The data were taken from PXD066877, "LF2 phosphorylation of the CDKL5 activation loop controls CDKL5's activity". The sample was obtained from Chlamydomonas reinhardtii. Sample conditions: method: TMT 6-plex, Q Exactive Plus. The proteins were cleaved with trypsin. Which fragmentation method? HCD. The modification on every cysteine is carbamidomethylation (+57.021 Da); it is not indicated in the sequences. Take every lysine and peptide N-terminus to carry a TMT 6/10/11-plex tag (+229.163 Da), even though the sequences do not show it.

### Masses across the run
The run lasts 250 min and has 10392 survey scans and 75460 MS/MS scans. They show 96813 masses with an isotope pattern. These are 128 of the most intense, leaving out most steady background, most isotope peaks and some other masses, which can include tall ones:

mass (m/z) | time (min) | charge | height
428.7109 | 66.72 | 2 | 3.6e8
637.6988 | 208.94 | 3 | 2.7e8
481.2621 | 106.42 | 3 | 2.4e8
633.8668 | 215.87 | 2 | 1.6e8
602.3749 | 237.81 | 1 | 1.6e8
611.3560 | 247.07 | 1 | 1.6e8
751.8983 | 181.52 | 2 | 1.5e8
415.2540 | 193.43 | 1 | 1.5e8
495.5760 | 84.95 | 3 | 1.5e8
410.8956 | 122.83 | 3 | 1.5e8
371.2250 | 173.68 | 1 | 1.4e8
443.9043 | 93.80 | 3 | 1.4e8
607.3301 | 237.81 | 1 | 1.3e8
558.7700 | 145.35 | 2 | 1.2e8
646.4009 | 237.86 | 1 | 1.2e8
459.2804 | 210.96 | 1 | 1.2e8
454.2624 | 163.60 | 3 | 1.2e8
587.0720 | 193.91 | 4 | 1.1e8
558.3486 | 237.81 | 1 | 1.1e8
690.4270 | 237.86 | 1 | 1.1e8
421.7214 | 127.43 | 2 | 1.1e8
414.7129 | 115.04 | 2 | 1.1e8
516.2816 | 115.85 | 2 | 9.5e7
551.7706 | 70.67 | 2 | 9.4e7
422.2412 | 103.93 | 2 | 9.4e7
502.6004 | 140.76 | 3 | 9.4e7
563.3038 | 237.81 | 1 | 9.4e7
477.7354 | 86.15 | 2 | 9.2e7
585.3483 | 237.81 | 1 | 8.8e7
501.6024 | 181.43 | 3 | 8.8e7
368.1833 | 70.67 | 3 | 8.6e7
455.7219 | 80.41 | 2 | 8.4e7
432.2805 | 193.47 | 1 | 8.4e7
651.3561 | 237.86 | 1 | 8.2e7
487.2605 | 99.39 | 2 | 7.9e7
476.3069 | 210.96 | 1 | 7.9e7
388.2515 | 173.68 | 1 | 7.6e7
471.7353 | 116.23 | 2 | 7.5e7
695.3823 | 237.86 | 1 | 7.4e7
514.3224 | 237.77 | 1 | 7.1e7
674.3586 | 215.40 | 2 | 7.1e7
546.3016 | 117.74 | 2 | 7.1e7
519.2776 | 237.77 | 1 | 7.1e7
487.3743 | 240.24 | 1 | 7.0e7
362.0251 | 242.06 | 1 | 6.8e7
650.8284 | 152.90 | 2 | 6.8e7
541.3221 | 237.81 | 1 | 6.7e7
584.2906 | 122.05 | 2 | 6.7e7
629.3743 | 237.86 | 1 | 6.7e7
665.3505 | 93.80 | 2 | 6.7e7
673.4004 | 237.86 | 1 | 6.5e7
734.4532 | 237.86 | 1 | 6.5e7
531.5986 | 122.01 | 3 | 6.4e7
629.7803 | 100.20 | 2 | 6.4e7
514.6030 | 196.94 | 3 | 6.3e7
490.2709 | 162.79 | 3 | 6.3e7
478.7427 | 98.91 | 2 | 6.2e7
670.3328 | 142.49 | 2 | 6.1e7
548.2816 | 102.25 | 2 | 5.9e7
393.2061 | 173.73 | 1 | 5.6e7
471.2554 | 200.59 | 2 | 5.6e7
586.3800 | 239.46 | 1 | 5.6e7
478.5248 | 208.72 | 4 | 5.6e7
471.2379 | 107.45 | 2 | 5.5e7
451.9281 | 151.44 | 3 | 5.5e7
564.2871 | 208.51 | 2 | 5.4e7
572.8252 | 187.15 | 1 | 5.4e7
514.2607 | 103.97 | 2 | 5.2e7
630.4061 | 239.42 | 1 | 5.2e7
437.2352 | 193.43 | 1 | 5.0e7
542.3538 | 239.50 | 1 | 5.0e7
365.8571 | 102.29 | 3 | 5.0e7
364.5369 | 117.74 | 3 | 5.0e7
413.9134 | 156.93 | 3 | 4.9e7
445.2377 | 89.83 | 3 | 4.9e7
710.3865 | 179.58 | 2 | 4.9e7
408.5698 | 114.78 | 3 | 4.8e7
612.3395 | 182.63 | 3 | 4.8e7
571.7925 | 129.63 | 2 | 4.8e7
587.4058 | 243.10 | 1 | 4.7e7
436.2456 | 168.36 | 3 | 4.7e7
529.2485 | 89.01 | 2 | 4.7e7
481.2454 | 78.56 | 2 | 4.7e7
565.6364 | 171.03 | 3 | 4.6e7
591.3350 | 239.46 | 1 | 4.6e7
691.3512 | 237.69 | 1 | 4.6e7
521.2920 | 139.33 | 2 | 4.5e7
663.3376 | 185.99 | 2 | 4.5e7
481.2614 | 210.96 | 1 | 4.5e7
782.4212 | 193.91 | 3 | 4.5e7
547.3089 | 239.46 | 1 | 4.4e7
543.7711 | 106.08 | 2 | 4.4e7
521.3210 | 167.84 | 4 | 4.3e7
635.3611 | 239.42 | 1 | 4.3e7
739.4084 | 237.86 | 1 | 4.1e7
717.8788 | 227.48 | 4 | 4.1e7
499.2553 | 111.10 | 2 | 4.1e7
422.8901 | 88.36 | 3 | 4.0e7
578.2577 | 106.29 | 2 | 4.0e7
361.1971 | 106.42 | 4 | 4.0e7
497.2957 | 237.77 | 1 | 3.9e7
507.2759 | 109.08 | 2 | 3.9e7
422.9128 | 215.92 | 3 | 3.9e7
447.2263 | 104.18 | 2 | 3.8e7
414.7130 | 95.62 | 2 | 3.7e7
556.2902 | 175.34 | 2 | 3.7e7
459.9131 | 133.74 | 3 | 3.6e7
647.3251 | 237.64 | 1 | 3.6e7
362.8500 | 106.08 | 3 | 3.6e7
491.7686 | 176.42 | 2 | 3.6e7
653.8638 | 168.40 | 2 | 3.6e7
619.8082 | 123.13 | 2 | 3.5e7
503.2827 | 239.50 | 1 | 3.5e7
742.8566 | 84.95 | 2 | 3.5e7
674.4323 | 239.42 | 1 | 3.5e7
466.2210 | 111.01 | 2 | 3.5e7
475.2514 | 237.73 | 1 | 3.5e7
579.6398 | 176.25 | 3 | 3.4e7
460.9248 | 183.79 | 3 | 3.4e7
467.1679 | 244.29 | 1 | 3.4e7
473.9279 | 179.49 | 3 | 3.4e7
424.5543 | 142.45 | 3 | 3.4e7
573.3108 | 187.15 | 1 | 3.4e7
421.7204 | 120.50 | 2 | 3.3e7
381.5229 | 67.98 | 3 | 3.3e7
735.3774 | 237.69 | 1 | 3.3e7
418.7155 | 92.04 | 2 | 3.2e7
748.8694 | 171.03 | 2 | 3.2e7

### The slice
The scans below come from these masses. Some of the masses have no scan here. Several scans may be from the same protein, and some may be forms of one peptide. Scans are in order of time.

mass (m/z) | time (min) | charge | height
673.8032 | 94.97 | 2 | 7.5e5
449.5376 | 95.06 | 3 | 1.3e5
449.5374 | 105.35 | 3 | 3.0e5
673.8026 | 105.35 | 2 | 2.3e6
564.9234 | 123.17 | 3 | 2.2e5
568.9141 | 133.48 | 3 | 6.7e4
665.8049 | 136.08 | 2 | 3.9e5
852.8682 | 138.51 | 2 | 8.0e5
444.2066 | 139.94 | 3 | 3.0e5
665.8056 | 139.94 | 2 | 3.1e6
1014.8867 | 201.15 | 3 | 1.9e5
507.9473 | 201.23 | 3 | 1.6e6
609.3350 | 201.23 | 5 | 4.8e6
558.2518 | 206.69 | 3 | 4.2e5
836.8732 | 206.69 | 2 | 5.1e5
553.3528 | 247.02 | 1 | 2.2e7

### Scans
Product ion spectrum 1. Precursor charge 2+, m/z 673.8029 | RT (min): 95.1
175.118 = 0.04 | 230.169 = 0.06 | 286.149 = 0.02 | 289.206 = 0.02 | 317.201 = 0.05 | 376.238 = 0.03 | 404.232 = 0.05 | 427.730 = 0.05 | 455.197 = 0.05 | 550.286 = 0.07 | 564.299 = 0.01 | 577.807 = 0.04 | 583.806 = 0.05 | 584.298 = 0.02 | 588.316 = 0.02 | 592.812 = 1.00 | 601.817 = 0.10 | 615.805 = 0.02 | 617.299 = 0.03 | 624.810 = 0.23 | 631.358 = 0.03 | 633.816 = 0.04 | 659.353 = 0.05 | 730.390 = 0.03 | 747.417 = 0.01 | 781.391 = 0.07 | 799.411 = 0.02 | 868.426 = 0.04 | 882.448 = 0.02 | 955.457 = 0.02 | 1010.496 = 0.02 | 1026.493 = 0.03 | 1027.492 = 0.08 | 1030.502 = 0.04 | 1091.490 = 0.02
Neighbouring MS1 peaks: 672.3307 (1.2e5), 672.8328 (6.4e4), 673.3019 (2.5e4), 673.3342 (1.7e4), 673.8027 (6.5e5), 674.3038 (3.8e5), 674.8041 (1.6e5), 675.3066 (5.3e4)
Match: SSPSAAS[Phospho]M[Oxidation]QR (0.99)
From: Flagellar associated protein (CHLRE_09g387689v5, A0A2K3DDV4)
Annotation: [(175.118, "y1"), (230.169, "tag ion"), (286.149, "y2-NH3"), (289.206, "a1"), (317.201, "b1"), (376.238, "a2"), (404.232, "b2"), (588.316, "b4"), (624.810, "precursor-H3PO4^2"), (631.358, "a5"), (659.353, "b5"), (730.390, "b6"), (799.411, "b7-H3PO4")]

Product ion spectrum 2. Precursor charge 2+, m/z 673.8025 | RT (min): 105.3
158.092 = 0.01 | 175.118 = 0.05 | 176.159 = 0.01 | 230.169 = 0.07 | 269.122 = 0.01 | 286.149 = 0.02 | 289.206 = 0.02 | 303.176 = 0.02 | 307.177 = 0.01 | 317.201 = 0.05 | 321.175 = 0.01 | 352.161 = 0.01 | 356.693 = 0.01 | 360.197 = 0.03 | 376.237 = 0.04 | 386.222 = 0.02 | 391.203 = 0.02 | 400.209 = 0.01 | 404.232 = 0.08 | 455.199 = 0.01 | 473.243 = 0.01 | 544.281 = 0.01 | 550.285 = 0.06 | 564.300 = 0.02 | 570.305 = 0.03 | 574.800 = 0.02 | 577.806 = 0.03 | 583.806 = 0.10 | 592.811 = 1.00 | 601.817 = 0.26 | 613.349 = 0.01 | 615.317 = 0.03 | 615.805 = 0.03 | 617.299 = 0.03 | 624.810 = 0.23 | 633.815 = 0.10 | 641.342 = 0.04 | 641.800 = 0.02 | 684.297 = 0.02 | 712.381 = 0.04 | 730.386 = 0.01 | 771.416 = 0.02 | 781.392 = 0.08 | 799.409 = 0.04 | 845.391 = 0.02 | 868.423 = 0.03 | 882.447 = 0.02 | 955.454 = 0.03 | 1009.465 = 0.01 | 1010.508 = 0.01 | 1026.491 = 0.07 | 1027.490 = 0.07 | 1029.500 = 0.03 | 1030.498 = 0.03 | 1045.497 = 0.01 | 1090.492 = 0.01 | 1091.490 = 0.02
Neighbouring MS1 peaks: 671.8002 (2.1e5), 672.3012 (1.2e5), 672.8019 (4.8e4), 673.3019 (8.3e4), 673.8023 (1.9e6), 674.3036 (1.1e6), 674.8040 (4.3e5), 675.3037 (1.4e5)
The same precursor as scan 1, but 10 min later. A modification may sit on another residue here, which would move the fragments between the two sites. Shared peaks include that scan's b1, b2 and y1.
Match: SSPS[Phospho]AASM[Oxidation]QR (0.85); alternatively SSPSAAS[Phospho]M[Oxidation]QR (0.10); alternatively SS[Phospho]PSAASM[Oxidation]QR (0.05)
From: Flagellar associated protein (CHLRE_09g387689v5, A0A2K3DDV4)
Annotation (top candidate): [(158.092, "y1-NH3"), (175.118, "y1"), (230.169, "tag ion"), (286.149, "y2-NH3"), (289.206, "a1"), (303.176, "y2"), (317.201, "b1"), (376.237, "a2"), (386.222, "b2-H2O"), (404.232, "b2"), (473.243, "y4-CH4SO"), (544.281, "y5-CH4SO"), (570.305, "b4-H3PO4"), (615.317, "y6-CH4SO"), (624.810, "precursor-H3PO4^2"), (641.342, "b5-H3PO4"), (641.800, "precursor-CH4SO^2"), (712.381, "b6-H3PO4"), (799.409, "b7-H3PO4"), (845.391, "y8-H3PO4")]

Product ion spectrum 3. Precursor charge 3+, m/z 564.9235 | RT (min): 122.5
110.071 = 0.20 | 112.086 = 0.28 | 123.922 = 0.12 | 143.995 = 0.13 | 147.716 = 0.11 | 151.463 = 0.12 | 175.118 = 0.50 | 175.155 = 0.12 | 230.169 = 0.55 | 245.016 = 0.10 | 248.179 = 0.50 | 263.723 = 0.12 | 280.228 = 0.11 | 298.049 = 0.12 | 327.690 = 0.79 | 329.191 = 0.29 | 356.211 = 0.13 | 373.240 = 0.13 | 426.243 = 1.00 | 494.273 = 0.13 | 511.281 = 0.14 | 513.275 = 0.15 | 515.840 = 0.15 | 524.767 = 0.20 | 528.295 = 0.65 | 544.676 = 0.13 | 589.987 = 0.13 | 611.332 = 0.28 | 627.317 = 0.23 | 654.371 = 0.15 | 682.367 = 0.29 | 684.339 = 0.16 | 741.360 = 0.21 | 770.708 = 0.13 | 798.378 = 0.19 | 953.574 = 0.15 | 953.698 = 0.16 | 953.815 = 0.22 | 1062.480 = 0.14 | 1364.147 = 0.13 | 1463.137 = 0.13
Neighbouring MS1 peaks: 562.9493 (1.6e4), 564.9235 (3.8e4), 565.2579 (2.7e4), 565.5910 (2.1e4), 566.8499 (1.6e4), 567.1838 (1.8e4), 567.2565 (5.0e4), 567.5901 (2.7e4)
Match: GSPGT[Phospho]AN[Deamidated]GGGGGSPPGR (0.90)
From: Flagellar associated protein (CHLRE_09g387689v5, A0A2K3DDV4)
Annotation: [(112.086, "imm. R-NH3"), (175.118, "y1"), (230.169, "tag ion"), (329.191, "y3"), (356.211, "b2-H2O"), (426.243, "y4"), (513.275, "y5"), (528.295, "b4"), (611.332, "b5-H3PO4"), (627.317, "y7"), (682.367, "b6-H3PO4"), (684.339, "y8"), (741.360, "y9"), (798.378, "y10")]

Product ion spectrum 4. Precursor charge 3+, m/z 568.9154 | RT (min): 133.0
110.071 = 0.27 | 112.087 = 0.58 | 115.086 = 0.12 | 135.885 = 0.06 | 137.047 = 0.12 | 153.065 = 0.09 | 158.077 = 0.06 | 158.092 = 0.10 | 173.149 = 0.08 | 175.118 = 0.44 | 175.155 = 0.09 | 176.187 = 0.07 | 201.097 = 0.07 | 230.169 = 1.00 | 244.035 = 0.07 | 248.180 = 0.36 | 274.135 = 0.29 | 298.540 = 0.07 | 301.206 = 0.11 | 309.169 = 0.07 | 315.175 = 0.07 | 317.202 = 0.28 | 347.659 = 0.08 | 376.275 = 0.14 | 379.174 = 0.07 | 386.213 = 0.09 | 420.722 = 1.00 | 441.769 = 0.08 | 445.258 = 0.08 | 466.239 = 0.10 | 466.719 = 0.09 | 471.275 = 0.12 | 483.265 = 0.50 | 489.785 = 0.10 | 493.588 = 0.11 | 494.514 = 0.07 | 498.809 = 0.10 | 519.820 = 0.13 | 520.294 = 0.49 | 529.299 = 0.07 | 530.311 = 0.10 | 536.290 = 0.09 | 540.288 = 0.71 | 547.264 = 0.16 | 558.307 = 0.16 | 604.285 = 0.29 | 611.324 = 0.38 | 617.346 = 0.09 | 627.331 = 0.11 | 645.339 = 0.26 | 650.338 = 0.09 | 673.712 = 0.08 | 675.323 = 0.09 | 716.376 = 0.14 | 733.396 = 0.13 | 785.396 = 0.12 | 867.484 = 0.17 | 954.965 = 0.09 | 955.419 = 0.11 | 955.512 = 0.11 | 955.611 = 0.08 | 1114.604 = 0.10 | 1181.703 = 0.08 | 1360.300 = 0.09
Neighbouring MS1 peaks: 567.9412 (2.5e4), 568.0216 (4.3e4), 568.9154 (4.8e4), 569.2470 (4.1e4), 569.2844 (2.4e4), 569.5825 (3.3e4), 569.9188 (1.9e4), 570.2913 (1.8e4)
Match: SPGSSAS[Phospho]M[Oxidation]AGPAGM[Oxidation]R (0.99)
From: Flagellar associated protein (CHLRE_09g387689v5, A0A2K3DDV4)
Annotation: [(112.087, "imm. R-NH3"), (153.065, "y2-NH3^2"), (158.092, "y1-NH3"), (175.118, "y1"), (230.169, "tag ion"), (274.135, "y5^2"), (315.175, "y3-CH4SO"), (317.202, "b1"), (379.174, "y3"), (386.213, "y4-CH4SO"), (471.275, "b3"), (483.265, "y5-CH4SO"), (530.311, "a4"), (540.288, "y6-CH4SO"), (547.264, "y5"), (558.307, "b4"), (604.285, "y6"), (611.324, "y7-CH4SO"), (617.346, "a5"), (627.331, "b5-H2O"), (645.339, "b5"), (675.323, "y7"), (716.376, "b6"), (785.396, "b7-H3PO4")]

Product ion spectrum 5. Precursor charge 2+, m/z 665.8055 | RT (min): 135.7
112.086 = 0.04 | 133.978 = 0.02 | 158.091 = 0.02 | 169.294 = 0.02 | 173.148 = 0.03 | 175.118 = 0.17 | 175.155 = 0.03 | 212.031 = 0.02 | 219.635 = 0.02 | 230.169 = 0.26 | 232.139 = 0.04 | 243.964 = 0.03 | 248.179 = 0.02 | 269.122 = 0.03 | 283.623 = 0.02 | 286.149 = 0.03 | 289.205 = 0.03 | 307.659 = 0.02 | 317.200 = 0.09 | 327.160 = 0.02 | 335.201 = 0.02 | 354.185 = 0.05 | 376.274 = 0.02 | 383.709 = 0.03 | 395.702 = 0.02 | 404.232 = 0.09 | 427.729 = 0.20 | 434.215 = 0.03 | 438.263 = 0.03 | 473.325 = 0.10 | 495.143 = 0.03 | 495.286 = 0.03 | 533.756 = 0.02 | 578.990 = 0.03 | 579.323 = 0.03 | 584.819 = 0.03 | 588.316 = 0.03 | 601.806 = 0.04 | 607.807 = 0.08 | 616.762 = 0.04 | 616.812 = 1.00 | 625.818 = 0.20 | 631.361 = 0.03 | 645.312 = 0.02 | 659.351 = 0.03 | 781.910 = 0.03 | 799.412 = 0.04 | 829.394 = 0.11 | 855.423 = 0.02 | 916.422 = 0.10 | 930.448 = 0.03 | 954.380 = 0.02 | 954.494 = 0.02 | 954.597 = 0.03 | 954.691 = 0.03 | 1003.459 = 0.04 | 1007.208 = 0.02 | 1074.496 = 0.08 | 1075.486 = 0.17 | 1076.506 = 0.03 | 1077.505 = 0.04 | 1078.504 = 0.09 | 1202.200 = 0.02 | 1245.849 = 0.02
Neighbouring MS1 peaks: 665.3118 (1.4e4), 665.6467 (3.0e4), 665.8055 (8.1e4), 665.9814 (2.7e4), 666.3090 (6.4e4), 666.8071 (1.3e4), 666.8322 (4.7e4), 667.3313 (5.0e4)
Compared with scan 2, this peptide measures about 15.99 Da lighter. Shared peaks include that scan's b1, b2 and y1.
Match: SSPSAAS[Phospho]MQR (0.99)
From: Flagellar associated protein (CHLRE_09g387689v5, A0A2K3DDV4)
Annotation: [(112.086, "imm. R-NH3"), (158.091, "y1-NH3"), (175.118, "y1"), (230.169, "tag ion"), (286.149, "y2-NH3"), (289.205, "a1"), (317.200, "b1"), (404.232, "b2"), (434.215, "y3"), (588.316, "b4"), (616.812, "precursor-H3PO4^2"), (631.361, "a5"), (645.312, "y6-H3PO4"), (659.351, "b5"), (799.412, "b7-H3PO4"), (829.394, "y8-H3PO4"), (916.422, "y9-H3PO4"), (930.448, "b8-H3PO4")]

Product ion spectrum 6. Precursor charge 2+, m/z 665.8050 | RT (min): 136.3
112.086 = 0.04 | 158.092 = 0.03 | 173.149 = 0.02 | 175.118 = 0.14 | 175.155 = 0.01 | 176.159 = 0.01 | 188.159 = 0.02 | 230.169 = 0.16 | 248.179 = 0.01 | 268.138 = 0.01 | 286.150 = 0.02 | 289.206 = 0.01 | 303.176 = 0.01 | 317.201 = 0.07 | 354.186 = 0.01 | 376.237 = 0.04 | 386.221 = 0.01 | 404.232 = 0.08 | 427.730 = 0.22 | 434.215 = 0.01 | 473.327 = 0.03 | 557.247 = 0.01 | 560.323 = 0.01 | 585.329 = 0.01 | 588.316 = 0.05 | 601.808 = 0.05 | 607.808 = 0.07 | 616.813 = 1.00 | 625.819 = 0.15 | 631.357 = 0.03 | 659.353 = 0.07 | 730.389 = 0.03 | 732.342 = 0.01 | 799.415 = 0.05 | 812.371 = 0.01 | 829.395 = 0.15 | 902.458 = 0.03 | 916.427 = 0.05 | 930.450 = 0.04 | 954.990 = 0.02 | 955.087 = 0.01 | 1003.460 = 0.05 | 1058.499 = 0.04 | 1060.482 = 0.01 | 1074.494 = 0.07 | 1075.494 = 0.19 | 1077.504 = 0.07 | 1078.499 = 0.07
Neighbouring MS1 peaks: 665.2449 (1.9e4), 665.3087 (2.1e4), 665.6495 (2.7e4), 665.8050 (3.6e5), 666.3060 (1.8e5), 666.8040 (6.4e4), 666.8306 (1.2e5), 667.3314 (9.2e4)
Same precursor as scan 5. Shared peaks include scan 5's b1, b2, b4, b5, y1 and y3.
Match: SSPSAAS[Phospho]MQR (0.99)
From: Flagellar associated protein (CHLRE_09g387689v5, A0A2K3DDV4)
Annotation: [(112.086, "imm. R-NH3"), (158.092, "y1-NH3"), (175.118, "y1"), (230.169, "tag ion"), (286.150, "y2-NH3"), (289.206, "a1"), (303.176, "y2"), (317.201, "b1"), (376.237, "a2"), (386.221, "b2-H2O"), (404.232, "b2"), (434.215, "y3"), (560.323, "a4"), (588.316, "b4"), (616.813, "precursor-H3PO4^2"), (631.357, "a5"), (659.353, "b5"), (730.389, "b6"), (732.342, "y7-H3PO4"), (799.415, "b7-H3PO4"), (829.395, "y8-H3PO4"), (916.427, "y9-H3PO4"), (930.450, "b8-H3PO4"), (1058.499, "b9-H3PO4")]

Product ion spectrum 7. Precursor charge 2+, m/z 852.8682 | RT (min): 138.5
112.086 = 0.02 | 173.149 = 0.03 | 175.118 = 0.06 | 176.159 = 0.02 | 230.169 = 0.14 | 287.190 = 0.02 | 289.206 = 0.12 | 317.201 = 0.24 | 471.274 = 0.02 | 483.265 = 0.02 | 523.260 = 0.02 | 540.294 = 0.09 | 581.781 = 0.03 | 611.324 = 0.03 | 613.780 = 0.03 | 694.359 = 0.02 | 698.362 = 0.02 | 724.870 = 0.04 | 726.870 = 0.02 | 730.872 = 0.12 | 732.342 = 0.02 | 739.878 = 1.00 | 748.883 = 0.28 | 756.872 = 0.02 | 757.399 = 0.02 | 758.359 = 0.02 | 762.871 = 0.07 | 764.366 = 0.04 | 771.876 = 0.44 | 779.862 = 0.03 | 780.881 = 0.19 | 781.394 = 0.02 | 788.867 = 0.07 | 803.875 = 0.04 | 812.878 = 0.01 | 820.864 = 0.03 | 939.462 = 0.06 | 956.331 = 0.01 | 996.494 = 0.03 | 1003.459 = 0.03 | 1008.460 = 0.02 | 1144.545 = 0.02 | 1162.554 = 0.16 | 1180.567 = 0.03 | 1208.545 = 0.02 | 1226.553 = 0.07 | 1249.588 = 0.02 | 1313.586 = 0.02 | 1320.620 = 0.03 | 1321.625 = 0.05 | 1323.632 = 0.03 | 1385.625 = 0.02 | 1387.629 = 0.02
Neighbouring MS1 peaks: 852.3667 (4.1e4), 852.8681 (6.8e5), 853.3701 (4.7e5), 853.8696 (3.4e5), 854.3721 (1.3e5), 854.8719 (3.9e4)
The same neutral mass as scan 4, in a different charge state, but 5 min later. A modification may sit on another residue here, which would move the fragments between the two sites. Shared peaks include scan 4's b1, b3 and y1.
Match: SPGS[Phospho]SASM[Oxidation]AGPAGM[Oxidation]R (0.60); alternatively SPGSS[Phospho]ASM[Oxidation]AGPAGM[Oxidation]R (0.20); alternatively SPGSSAS[Phospho]M[Oxidation]AGPAGM[Oxidation]R (0.10)
From: Flagellar associated protein (CHLRE_09g387689v5, A0A2K3DDV4)
Annotation (top candidate): [(112.086, "imm. R-NH3"), (175.118, "y1"), (230.169, "tag ion"), (289.206, "a1"), (317.201, "b1"), (471.274, "b3"), (483.265, "y5-CH4SO"), (540.294, "b4-H3PO4"), (611.324, "y7-CH4SO"), (698.362, "b6-H3PO4"), (758.359, "y8-CH4SO"), (803.875, "precursor-H3PO4^2"), (820.864, "precursor-CH4SO^2"), (1003.459, "b9-H3PO4")]

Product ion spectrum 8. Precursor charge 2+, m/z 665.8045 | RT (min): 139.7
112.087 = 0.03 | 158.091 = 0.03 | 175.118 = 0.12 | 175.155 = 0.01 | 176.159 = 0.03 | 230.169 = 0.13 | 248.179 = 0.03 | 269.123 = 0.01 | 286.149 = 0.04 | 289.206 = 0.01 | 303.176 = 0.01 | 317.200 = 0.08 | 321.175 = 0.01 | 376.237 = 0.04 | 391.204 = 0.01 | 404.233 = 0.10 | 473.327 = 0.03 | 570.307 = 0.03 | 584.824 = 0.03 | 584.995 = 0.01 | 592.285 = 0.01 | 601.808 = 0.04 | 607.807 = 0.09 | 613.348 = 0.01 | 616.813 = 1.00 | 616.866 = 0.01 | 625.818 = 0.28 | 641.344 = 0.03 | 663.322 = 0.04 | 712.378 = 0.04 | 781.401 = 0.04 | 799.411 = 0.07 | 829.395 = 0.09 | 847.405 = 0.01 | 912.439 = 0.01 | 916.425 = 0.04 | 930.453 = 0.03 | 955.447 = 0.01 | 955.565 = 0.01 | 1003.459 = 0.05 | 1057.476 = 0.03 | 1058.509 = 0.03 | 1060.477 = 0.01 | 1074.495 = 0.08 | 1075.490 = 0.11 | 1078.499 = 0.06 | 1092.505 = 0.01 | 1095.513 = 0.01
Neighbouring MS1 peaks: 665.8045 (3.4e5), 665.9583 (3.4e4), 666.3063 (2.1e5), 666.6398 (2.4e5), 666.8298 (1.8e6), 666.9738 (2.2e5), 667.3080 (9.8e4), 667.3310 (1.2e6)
The same precursor as scan 6, but 3 min later. A modification may sit on another residue here, which would move the fragments between the two sites. Recurring here: scan 6's b1, b2, y1 and y2.
Match: SSPS[Phospho]AASMQR (0.75); alternatively SS[Phospho]PSAASMQR (0.25)
From: Flagellar associated protein (CHLRE_09g387689v5, A0A2K3DDV4)
Annotation (top candidate): [(112.087, "imm. R-NH3"), (158.091, "y1-NH3"), (175.118, "y1"), (230.169, "tag ion"), (286.149, "y2-NH3"), (289.206, "a1"), (303.176, "y2"), (317.200, "b1"), (376.237, "a2"), (404.233, "b2"), (570.307, "b4-H3PO4"), (592.285, "y5"), (616.813, "precursor-H3PO4^2"), (641.344, "b5-H3PO4"), (663.322, "y6"), (712.378, "b6-H3PO4"), (799.411, "b7-H3PO4"), (829.395, "y8-H3PO4"), (916.425, "y9-H3PO4"), (930.453, "b8-H3PO4"), (1058.509, "b9-H3PO4")]

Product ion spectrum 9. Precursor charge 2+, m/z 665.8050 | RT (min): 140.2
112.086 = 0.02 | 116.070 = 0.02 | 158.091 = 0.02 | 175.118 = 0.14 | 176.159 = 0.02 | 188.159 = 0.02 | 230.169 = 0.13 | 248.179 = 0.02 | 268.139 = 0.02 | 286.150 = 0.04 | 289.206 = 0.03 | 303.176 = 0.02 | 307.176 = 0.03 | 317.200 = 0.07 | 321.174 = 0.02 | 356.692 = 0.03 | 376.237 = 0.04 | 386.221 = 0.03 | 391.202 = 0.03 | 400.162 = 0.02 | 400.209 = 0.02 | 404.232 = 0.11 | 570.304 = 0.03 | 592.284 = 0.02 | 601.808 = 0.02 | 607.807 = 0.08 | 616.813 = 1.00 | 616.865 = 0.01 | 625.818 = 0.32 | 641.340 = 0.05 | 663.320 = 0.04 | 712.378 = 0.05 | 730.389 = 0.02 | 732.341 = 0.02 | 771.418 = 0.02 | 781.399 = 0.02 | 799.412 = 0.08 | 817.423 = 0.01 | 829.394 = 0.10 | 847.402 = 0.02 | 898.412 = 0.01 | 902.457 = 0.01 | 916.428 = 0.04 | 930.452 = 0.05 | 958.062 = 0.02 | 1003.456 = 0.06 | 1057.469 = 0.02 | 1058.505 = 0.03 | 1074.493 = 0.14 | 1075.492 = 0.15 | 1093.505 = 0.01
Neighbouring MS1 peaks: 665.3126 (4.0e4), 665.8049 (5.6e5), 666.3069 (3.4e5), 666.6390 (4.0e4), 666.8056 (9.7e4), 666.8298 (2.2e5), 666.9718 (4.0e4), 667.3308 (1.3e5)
The same precursor as scan 6, but 4 min later. A modification may sit on another residue here, which would move the fragments between the two sites. Recurring here: scan 6's b1, b2, y1 and y2.
Match: SSPS[Phospho]AASMQR (0.85); alternatively SS[Phospho]PSAASMQR (0.10)
From: Flagellar associated protein (CHLRE_09g387689v5, A0A2K3DDV4)
Annotation (top candidate): [(112.086, "imm. R-NH3"), (158.091, "y1-NH3"), (175.118, "y1"), (230.169, "tag ion"), (286.150, "y2-NH3"), (289.206, "a1"), (303.176, "y2"), (317.200, "b1"), (376.237, "a2"), (386.221, "b2-H2O"), (404.232, "b2"), (570.304, "b4-H3PO4"), (592.284, "y5"), (616.813, "precursor-H3PO4^2"), (641.340, "b5-H3PO4"), (663.320, "y6"), (712.378, "b6-H3PO4"), (732.341, "y7-H3PO4"), (799.412, "b7-H3PO4"), (829.394, "y8-H3PO4"), (916.428, "y9-H3PO4"), (930.452, "b8-H3PO4"), (1058.505, "b9-H3PO4")]

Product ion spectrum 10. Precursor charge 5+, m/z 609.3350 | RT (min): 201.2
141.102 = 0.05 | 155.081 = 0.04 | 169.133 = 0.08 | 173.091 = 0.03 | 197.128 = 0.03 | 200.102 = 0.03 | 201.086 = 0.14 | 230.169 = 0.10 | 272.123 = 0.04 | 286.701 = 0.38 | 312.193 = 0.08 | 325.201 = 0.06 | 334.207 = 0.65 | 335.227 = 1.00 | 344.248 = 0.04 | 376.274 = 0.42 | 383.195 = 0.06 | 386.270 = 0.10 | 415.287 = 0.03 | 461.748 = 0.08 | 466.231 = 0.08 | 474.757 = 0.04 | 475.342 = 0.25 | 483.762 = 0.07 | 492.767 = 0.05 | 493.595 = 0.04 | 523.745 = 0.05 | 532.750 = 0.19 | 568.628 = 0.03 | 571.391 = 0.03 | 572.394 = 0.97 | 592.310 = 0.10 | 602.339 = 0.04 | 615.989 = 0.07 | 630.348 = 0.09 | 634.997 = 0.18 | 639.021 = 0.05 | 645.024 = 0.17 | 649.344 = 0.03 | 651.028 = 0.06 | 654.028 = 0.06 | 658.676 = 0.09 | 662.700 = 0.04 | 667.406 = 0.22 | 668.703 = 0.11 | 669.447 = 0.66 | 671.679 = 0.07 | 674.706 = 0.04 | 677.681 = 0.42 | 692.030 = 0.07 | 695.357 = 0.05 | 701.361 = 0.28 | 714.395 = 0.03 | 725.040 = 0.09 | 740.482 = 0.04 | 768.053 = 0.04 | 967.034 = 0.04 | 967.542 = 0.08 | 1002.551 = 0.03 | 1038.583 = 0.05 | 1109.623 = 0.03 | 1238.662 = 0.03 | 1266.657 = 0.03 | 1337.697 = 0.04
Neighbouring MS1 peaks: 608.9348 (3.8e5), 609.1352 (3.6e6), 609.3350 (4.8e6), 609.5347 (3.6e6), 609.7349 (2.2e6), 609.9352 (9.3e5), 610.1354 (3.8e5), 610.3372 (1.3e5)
Match: RPTT[Phospho]PSN[Deamidated]GKPGAAAGAGAAEAPPVK as its M+1 isotope (0.90)
From: Flagellar associated protein (CHLRE_09g387689v5, A0A2K3DDV4)
Annotation: [(155.081, "int PG"), (169.133, "int PV-CO"), (173.091, "int AE-CO"), (197.128, "int PV"), (200.102, "int GAA"), (201.086, "int AE"), (230.169, "tag ion"), (272.123, "int AAE"), (286.701, "y3^2"), (334.207, "b4-H3PO4^2"), (335.227, "y4^2"), (376.274, "y1"), (383.195, "b4^2"), (386.270, "b1"), (415.287, "int GK"), (466.231, "b6-H2O^2"), (475.342, "y2"), (483.762, "b7-H3PO4^2"), (493.595, "b9^3"), (523.745, "b7-H2O^2"), (532.750, "b7^2"), (568.628, "b12^3"), (572.394, "y3"), (592.310, "b13^3"), (615.989, "b14^3"), (634.997, "b15^3"), (658.676, "b16^3"), (667.406, "b4-H3PO4"), (669.447, "y4"), (677.681, "b17^3"), (701.361, "b18^3"), (714.395, "int PSN[Deamidated]GK"), (725.040, "b19^3"), (740.482, "y5"), (768.053, "b20^3"), (967.034, "b17-H3PO4^2"), (967.542, "b17-H3PO4^2 isotope"), (1002.551, "b18-H3PO4^2")]

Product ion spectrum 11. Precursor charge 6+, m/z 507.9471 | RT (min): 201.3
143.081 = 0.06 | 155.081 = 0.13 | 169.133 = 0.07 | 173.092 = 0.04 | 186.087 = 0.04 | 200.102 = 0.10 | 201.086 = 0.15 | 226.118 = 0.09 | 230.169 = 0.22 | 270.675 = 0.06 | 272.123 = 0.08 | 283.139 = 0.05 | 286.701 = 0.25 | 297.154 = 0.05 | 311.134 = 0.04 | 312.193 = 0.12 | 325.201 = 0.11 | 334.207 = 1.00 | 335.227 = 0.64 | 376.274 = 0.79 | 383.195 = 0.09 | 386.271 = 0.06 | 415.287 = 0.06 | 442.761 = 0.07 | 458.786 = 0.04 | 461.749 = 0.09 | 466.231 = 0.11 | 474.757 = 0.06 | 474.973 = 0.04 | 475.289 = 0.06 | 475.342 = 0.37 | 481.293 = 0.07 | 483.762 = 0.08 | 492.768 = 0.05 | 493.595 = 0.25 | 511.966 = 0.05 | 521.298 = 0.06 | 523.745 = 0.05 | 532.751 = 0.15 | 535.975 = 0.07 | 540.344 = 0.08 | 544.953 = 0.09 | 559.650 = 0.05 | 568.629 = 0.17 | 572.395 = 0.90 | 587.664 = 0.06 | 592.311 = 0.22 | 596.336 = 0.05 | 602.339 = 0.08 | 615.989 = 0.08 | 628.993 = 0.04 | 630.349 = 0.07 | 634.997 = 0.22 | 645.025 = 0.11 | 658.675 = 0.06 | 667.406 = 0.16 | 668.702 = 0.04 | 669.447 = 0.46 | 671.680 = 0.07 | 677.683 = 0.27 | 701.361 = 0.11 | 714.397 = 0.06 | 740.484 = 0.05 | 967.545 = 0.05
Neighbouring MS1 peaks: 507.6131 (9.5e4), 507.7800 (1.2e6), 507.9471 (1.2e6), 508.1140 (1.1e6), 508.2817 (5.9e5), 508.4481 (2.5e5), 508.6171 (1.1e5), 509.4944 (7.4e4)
Match: RPTT[Phospho]PSN[Deamidated]GKPGAAAGAGAAEAPPVK as its M+1 isotope (0.90)
From: Flagellar associated protein (CHLRE_09g387689v5, A0A2K3DDV4)
Annotation: [(143.081, "int AA"), (155.081, "int PG"), (173.092, "int AE-CO"), (186.087, "int GAG"), (200.102, "int GAA"), (201.086, "int AE"), (226.118, "int PGA"), (230.169, "tag ion"), (272.123, "int AAE"), (286.701, "y3^2"), (297.154, "int PGAA"), (334.207, "b4-H3PO4^2"), (335.227, "y4^2"), (376.274, "y1"), (383.195, "b4^2"), (386.271, "b1"), (415.287, "int GK"), (466.231, "b6-H2O^2"), (475.342, "y2"), (483.762, "b7-H3PO4^2"), (493.595, "b9^3"), (523.745, "b7-H2O^2"), (532.751, "b7^2"), (544.953, "b11^3"), (568.629, "b12^3"), (572.395, "y3"), (592.311, "b13^3"), (615.989, "b14^3"), (634.997, "b15^3"), (658.675, "b16^3"), (667.406, "b4-H3PO4"), (669.447, "y4"), (677.683, "b17^3"), (701.361, "b18^3"), (714.397, "int PSN[Deamidated]GK"), (740.484, "y5")]

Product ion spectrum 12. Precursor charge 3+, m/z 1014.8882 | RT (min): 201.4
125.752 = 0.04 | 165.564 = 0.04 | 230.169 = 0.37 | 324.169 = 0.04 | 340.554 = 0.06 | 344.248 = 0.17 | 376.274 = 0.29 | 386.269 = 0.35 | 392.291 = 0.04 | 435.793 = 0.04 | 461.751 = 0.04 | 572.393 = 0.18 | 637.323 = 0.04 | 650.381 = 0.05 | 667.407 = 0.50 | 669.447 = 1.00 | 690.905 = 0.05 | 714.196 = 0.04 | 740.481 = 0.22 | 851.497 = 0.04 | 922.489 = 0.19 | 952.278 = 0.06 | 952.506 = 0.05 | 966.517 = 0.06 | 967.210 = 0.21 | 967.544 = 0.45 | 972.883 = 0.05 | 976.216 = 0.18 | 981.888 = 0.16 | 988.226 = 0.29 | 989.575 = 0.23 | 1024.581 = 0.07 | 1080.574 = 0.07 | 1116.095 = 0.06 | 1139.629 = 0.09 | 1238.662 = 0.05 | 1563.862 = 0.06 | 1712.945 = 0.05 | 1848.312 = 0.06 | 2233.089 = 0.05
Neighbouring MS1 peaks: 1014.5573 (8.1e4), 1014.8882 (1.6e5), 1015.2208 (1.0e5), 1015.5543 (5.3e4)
Match: RPT[Phospho]TPSN[Deamidated]GKPGAAAGAGAAEAPPVK as its M+1 isotope (0.90)
From: Flagellar associated protein (CHLRE_09g387689v5, A0A2K3DDV4)
Annotation: [(230.169, "tag ion"), (376.274, "y1"), (386.269, "b1"), (572.393, "y3"), (667.407, "b4-H3PO4"), (669.447, "y4"), (690.905, "b9-H3PO4^2"), (740.481, "y5"), (851.497, "b6-H3PO4"), (966.517, "b7-H3PO4"), (981.888, "precursor-H3PO4^3"), (989.575, "y18^2"), (1563.862, "y16")]

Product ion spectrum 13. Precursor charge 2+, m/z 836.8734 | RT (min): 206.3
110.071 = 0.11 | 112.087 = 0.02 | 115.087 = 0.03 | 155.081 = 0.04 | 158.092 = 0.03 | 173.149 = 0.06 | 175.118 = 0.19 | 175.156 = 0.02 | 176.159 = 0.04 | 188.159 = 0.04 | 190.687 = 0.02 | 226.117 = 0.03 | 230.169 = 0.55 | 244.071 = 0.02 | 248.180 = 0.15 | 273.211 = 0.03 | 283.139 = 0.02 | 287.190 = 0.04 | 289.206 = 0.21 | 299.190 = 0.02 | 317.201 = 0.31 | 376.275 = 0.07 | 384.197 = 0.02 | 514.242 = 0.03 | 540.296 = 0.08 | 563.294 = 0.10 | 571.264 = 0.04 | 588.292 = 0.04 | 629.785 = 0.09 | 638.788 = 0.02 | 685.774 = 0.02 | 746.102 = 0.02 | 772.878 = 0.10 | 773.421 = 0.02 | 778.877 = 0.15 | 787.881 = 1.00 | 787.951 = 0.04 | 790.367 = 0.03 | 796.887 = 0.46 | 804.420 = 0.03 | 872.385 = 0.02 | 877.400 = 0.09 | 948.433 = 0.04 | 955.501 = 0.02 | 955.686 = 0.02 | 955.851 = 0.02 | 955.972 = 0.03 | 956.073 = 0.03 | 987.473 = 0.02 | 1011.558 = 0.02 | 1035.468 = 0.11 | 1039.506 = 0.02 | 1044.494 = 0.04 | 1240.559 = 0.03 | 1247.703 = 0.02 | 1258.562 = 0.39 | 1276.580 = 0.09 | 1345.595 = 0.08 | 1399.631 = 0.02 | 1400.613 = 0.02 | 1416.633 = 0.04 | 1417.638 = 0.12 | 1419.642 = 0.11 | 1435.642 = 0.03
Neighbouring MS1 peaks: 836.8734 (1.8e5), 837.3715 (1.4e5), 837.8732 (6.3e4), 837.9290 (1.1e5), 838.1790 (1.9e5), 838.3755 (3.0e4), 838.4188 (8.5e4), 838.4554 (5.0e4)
Match: SPGS[Phospho]SASMAGPAGMR (0.95)
From: Flagellar associated protein (CHLRE_09g387689v5, A0A2K3DDV4)
Annotation: [(112.087, "imm. R-NH3"), (155.081, "int PG"), (158.092, "y1-NH3"), (175.118, "y1"), (226.117, "int AGP"), (230.169, "tag ion"), (283.139, "int GPAG"), (289.206, "a1"), (317.201, "b1"), (514.242, "y5-NH3"), (540.296, "b4-H3PO4"), (571.264, "y6-NH3"), (588.292, "y6"), (629.785, "y14-H3PO4^2"), (787.881, "precursor-H3PO4^2"), (790.367, "y8"), (877.400, "y9"), (948.433, "y10"), (987.473, "b9-H3PO4"), (1035.468, "y11"), (1044.494, "b10-H3PO4"), (1258.562, "y14-H3PO4")]

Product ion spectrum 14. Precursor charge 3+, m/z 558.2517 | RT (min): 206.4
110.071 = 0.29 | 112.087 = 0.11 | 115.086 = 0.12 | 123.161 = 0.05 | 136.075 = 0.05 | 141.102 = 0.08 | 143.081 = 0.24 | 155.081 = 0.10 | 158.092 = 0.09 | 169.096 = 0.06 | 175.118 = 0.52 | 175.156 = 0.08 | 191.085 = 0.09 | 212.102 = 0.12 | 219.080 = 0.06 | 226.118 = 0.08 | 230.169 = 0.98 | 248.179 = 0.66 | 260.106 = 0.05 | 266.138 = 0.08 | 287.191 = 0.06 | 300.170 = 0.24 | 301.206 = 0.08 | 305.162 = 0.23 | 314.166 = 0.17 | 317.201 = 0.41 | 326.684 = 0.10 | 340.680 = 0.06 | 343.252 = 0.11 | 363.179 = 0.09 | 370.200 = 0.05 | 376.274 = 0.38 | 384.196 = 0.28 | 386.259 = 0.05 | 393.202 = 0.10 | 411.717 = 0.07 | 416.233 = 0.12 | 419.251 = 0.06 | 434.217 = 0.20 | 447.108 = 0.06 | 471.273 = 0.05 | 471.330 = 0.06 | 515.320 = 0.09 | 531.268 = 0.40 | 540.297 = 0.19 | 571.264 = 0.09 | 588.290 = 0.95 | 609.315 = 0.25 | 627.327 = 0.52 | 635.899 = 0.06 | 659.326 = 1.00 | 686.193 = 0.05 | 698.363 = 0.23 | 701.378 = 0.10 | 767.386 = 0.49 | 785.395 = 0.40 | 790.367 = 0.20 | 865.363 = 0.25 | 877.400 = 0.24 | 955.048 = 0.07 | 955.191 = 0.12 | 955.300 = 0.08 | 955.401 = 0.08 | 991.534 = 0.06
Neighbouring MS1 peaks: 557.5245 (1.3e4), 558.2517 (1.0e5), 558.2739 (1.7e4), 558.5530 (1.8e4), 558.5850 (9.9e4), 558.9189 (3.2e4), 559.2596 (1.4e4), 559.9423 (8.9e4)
Same neutral mass as scan 13, at another charge and at about the same time. The peaks in common include that scan's b1, y1, y6, y8 and y9.
Match: SPGS[Phospho]SASMAGPAGMR (0.75); alternatively SPGSS[Phospho]ASMAGPAGMR (0.20)
From: Flagellar associated protein (CHLRE_09g387689v5, A0A2K3DDV4)
Annotation (top candidate): [(112.087, "imm. R-NH3"), (141.102, "int PA-CO"), (155.081, "int PG"), (158.092, "y1-NH3"), (169.096, "int PA"), (175.118, "y1"), (191.085, "int SM-CO"), (219.080, "int SM"), (226.118, "int AGP"), (230.169, "tag ion"), (260.106, "int MAG"), (266.138, "y5^2"), (317.201, "b1"), (363.179, "y3"), (386.259, "a2"), (434.217, "y4"), (471.273, "b3"), (531.268, "y5"), (540.297, "b4-H3PO4"), (571.264, "y6-NH3"), (588.290, "y6"), (627.327, "b5-H3PO4"), (659.326, "y7"), (698.363, "b6-H3PO4"), (785.395, "b7-H3PO4"), (790.367, "y8"), (865.363, "b7-H2O"), (877.400, "y9")]

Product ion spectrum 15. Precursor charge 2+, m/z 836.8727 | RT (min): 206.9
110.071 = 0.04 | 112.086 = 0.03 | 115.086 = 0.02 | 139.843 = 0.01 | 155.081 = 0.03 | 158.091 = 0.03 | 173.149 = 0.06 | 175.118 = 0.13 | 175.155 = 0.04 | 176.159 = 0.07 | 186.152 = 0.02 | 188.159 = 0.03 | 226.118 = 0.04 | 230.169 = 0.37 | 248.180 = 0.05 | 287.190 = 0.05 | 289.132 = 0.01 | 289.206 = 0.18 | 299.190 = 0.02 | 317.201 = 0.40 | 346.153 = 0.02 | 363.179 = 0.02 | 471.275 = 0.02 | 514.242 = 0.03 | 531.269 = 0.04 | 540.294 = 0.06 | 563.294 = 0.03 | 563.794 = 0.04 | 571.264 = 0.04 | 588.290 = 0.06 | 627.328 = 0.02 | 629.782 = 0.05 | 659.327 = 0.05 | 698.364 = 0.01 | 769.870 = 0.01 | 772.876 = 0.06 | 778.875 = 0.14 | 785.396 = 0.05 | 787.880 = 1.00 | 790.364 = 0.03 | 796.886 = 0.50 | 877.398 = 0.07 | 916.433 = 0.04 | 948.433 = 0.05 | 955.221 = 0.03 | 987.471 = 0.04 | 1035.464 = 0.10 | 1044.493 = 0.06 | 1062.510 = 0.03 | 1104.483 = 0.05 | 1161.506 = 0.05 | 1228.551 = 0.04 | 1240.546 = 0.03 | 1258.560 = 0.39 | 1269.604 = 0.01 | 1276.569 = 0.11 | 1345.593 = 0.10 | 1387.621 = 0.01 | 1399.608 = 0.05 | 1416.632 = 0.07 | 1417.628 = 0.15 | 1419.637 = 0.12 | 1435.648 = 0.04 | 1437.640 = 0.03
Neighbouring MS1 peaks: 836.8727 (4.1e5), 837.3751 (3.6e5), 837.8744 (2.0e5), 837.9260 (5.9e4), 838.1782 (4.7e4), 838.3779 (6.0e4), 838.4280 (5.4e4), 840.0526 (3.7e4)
Same precursor as scan 13. Recurring here: that scan's b1, y1, y6, y8, y9, y10 and y11.
Match: SPGS[Phospho]SASMAGPAGMR (0.98)
From: Flagellar associated protein (CHLRE_09g387689v5, A0A2K3DDV4)
Annotation: [(112.086, "imm. R-NH3"), (155.081, "int PG"), (158.091, "y1-NH3"), (175.118, "y1"), (226.118, "int AGP"), (230.169, "tag ion"), (289.132, "y2-NH3"), (289.206, "a1"), (317.201, "b1"), (346.153, "y3-NH3"), (363.179, "y3"), (471.275, "b3"), (514.242, "y5-NH3"), (531.269, "y5"), (540.294, "b4-H3PO4"), (571.264, "y6-NH3"), (588.290, "y6"), (627.328, "b5-H3PO4"), (629.782, "y14-H3PO4^2"), (659.327, "y7"), (698.364, "b6-H3PO4"), (785.396, "b7-H3PO4"), (787.880, "precursor-H3PO4^2"), (790.364, "y8"), (877.398, "y9"), (916.433, "b8-H3PO4"), (948.433, "y10"), (987.471, "b9-H3PO4"), (1035.464, "y11"), (1044.493, "b10-H3PO4"), (1104.483, "y12-H3PO4"), (1161.506, "y13-H3PO4"), (1258.560, "y14-H3PO4"), (1269.604, "b13-H3PO4")]

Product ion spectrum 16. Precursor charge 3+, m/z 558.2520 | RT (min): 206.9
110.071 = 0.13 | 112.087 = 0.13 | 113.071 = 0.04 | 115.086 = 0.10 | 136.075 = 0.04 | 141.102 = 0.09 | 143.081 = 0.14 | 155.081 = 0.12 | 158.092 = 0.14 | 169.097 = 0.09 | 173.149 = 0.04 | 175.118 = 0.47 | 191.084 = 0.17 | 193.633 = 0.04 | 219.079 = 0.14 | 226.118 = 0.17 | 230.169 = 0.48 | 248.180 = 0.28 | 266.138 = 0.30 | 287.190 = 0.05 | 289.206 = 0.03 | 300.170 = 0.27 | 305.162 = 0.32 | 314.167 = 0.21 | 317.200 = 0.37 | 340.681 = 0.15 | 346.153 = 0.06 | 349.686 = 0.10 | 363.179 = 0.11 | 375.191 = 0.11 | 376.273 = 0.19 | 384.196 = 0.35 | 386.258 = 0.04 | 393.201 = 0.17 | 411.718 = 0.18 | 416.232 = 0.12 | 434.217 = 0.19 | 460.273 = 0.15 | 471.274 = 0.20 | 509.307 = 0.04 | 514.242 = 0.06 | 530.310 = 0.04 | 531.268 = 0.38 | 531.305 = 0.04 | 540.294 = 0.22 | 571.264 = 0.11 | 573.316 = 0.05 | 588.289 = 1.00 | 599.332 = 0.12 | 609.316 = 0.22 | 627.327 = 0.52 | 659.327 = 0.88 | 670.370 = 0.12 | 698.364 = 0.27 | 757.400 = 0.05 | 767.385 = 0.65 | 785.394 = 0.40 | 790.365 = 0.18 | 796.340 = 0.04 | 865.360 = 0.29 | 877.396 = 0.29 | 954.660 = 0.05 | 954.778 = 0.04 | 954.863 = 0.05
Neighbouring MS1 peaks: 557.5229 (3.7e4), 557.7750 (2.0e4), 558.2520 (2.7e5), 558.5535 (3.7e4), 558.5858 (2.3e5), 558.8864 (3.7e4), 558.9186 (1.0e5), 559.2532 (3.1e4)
Same neutral mass as scan 13, in a different charge state. Recurring here: that scan's b1, y1, y6, y8 and y9.
Match: SPGS[Phospho]SASMAGPAGMR (0.80); alternatively SPGSS[Phospho]ASMAGPAGMR (0.20)
From: Flagellar associated protein (CHLRE_09g387689v5, A0A2K3DDV4)
Annotation (top candidate): [(112.087, "imm. R-NH3"), (141.102, "int PA-CO"), (155.081, "int PG"), (158.092, "y1-NH3"), (169.097, "int PA"), (175.118, "y1"), (191.084, "int SM-CO"), (219.079, "int SM"), (226.118, "int AGP"), (230.169, "tag ion"), (266.138, "y5^2"), (289.206, "a1"), (317.200, "b1"), (346.153, "y3-NH3"), (363.179, "y3"), (386.258, "a2"), (434.217, "y4"), (471.274, "b3"), (514.242, "y5-NH3"), (531.268, "y5"), (540.294, "b4-H3PO4"), (571.264, "y6-NH3"), (588.289, "y6"), (627.327, "b5-H3PO4"), (659.327, "y7"), (698.364, "b6-H3PO4"), (785.394, "b7-H3PO4"), (790.365, "y8"), (796.340, "b6"), (865.360, "b7-H2O"), (877.396, "y9")]

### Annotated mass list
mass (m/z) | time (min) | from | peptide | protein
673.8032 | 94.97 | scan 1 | SSPSAAS[Phospho]M[Oxidation]QR | Flagellar associated protein (A0A2K3DDV4)
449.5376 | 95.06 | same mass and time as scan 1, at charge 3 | SSPSAAS[Phospho]M[Oxidation]QR | Flagellar associated protein (A0A2K3DDV4)
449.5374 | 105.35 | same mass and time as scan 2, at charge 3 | SSPS[Phospho]AASM[Oxidation]QR (site uncertain) | Flagellar associated protein (A0A2K3DDV4)
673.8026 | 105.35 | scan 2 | SSPS[Phospho]AASM[Oxidation]QR (site uncertain) | Flagellar associated protein (A0A2K3DDV4)
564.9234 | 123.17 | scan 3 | GSPGT[Phospho]AN[Deamidated]GGGGGSPPGR | Flagellar associated protein (A0A2K3DDV4)
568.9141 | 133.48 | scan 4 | SPGSSAS[Phospho]M[Oxidation]AGPAGM[Oxidation]R | Flagellar associated protein (A0A2K3DDV4)
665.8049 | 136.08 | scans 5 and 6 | SSPSAAS[Phospho]MQR | Flagellar associated protein (A0A2K3DDV4)
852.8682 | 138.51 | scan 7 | SPGS[Phospho]SASM[Oxidation]AGPAGM[Oxidation]R (site uncertain) | Flagellar associated protein (A0A2K3DDV4)
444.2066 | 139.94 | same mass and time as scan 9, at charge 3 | SSPS[Phospho]AASMQR (site uncertain) | Flagellar associated protein (A0A2K3DDV4)
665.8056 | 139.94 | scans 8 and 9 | SSPS[Phospho]AASMQR (site uncertain) | Flagellar associated protein (A0A2K3DDV4)
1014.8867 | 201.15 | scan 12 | RPT[Phospho]TPSN[Deamidated]GKPGAAAGAGAAEAPPVK as its M+1 isotope | Flagellar associated protein (A0A2K3DDV4)
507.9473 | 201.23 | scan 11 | RPTT[Phospho]PSN[Deamidated]GKPGAAAGAGAAEAPPVK as its M+1 isotope | Flagellar associated protein (A0A2K3DDV4)
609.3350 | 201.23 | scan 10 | RPTT[Phospho]PSN[Deamidated]GKPGAAAGAGAAEAPPVK as its M+1 isotope | Flagellar associated protein (A0A2K3DDV4)
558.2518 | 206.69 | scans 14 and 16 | SPGS[Phospho]SASMAGPAGMR (site uncertain) | Flagellar associated protein (A0A2K3DDV4)
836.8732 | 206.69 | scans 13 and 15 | SPGS[Phospho]SASMAGPAGMR | Flagellar associated protein (A0A2K3DDV4)
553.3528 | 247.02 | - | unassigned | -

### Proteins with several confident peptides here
- Scans 1, 2, 3, 4, 5, 6, 7, 8, 9, 10, 11, 12, 13, 14, 15 and 16: 4 peptides of Flagellar associated protein (CHLRE_09g387689v5, A0A2K3DDV4). These scans cover residues 1048-1089 and 1192-1216 of its 1638 residues.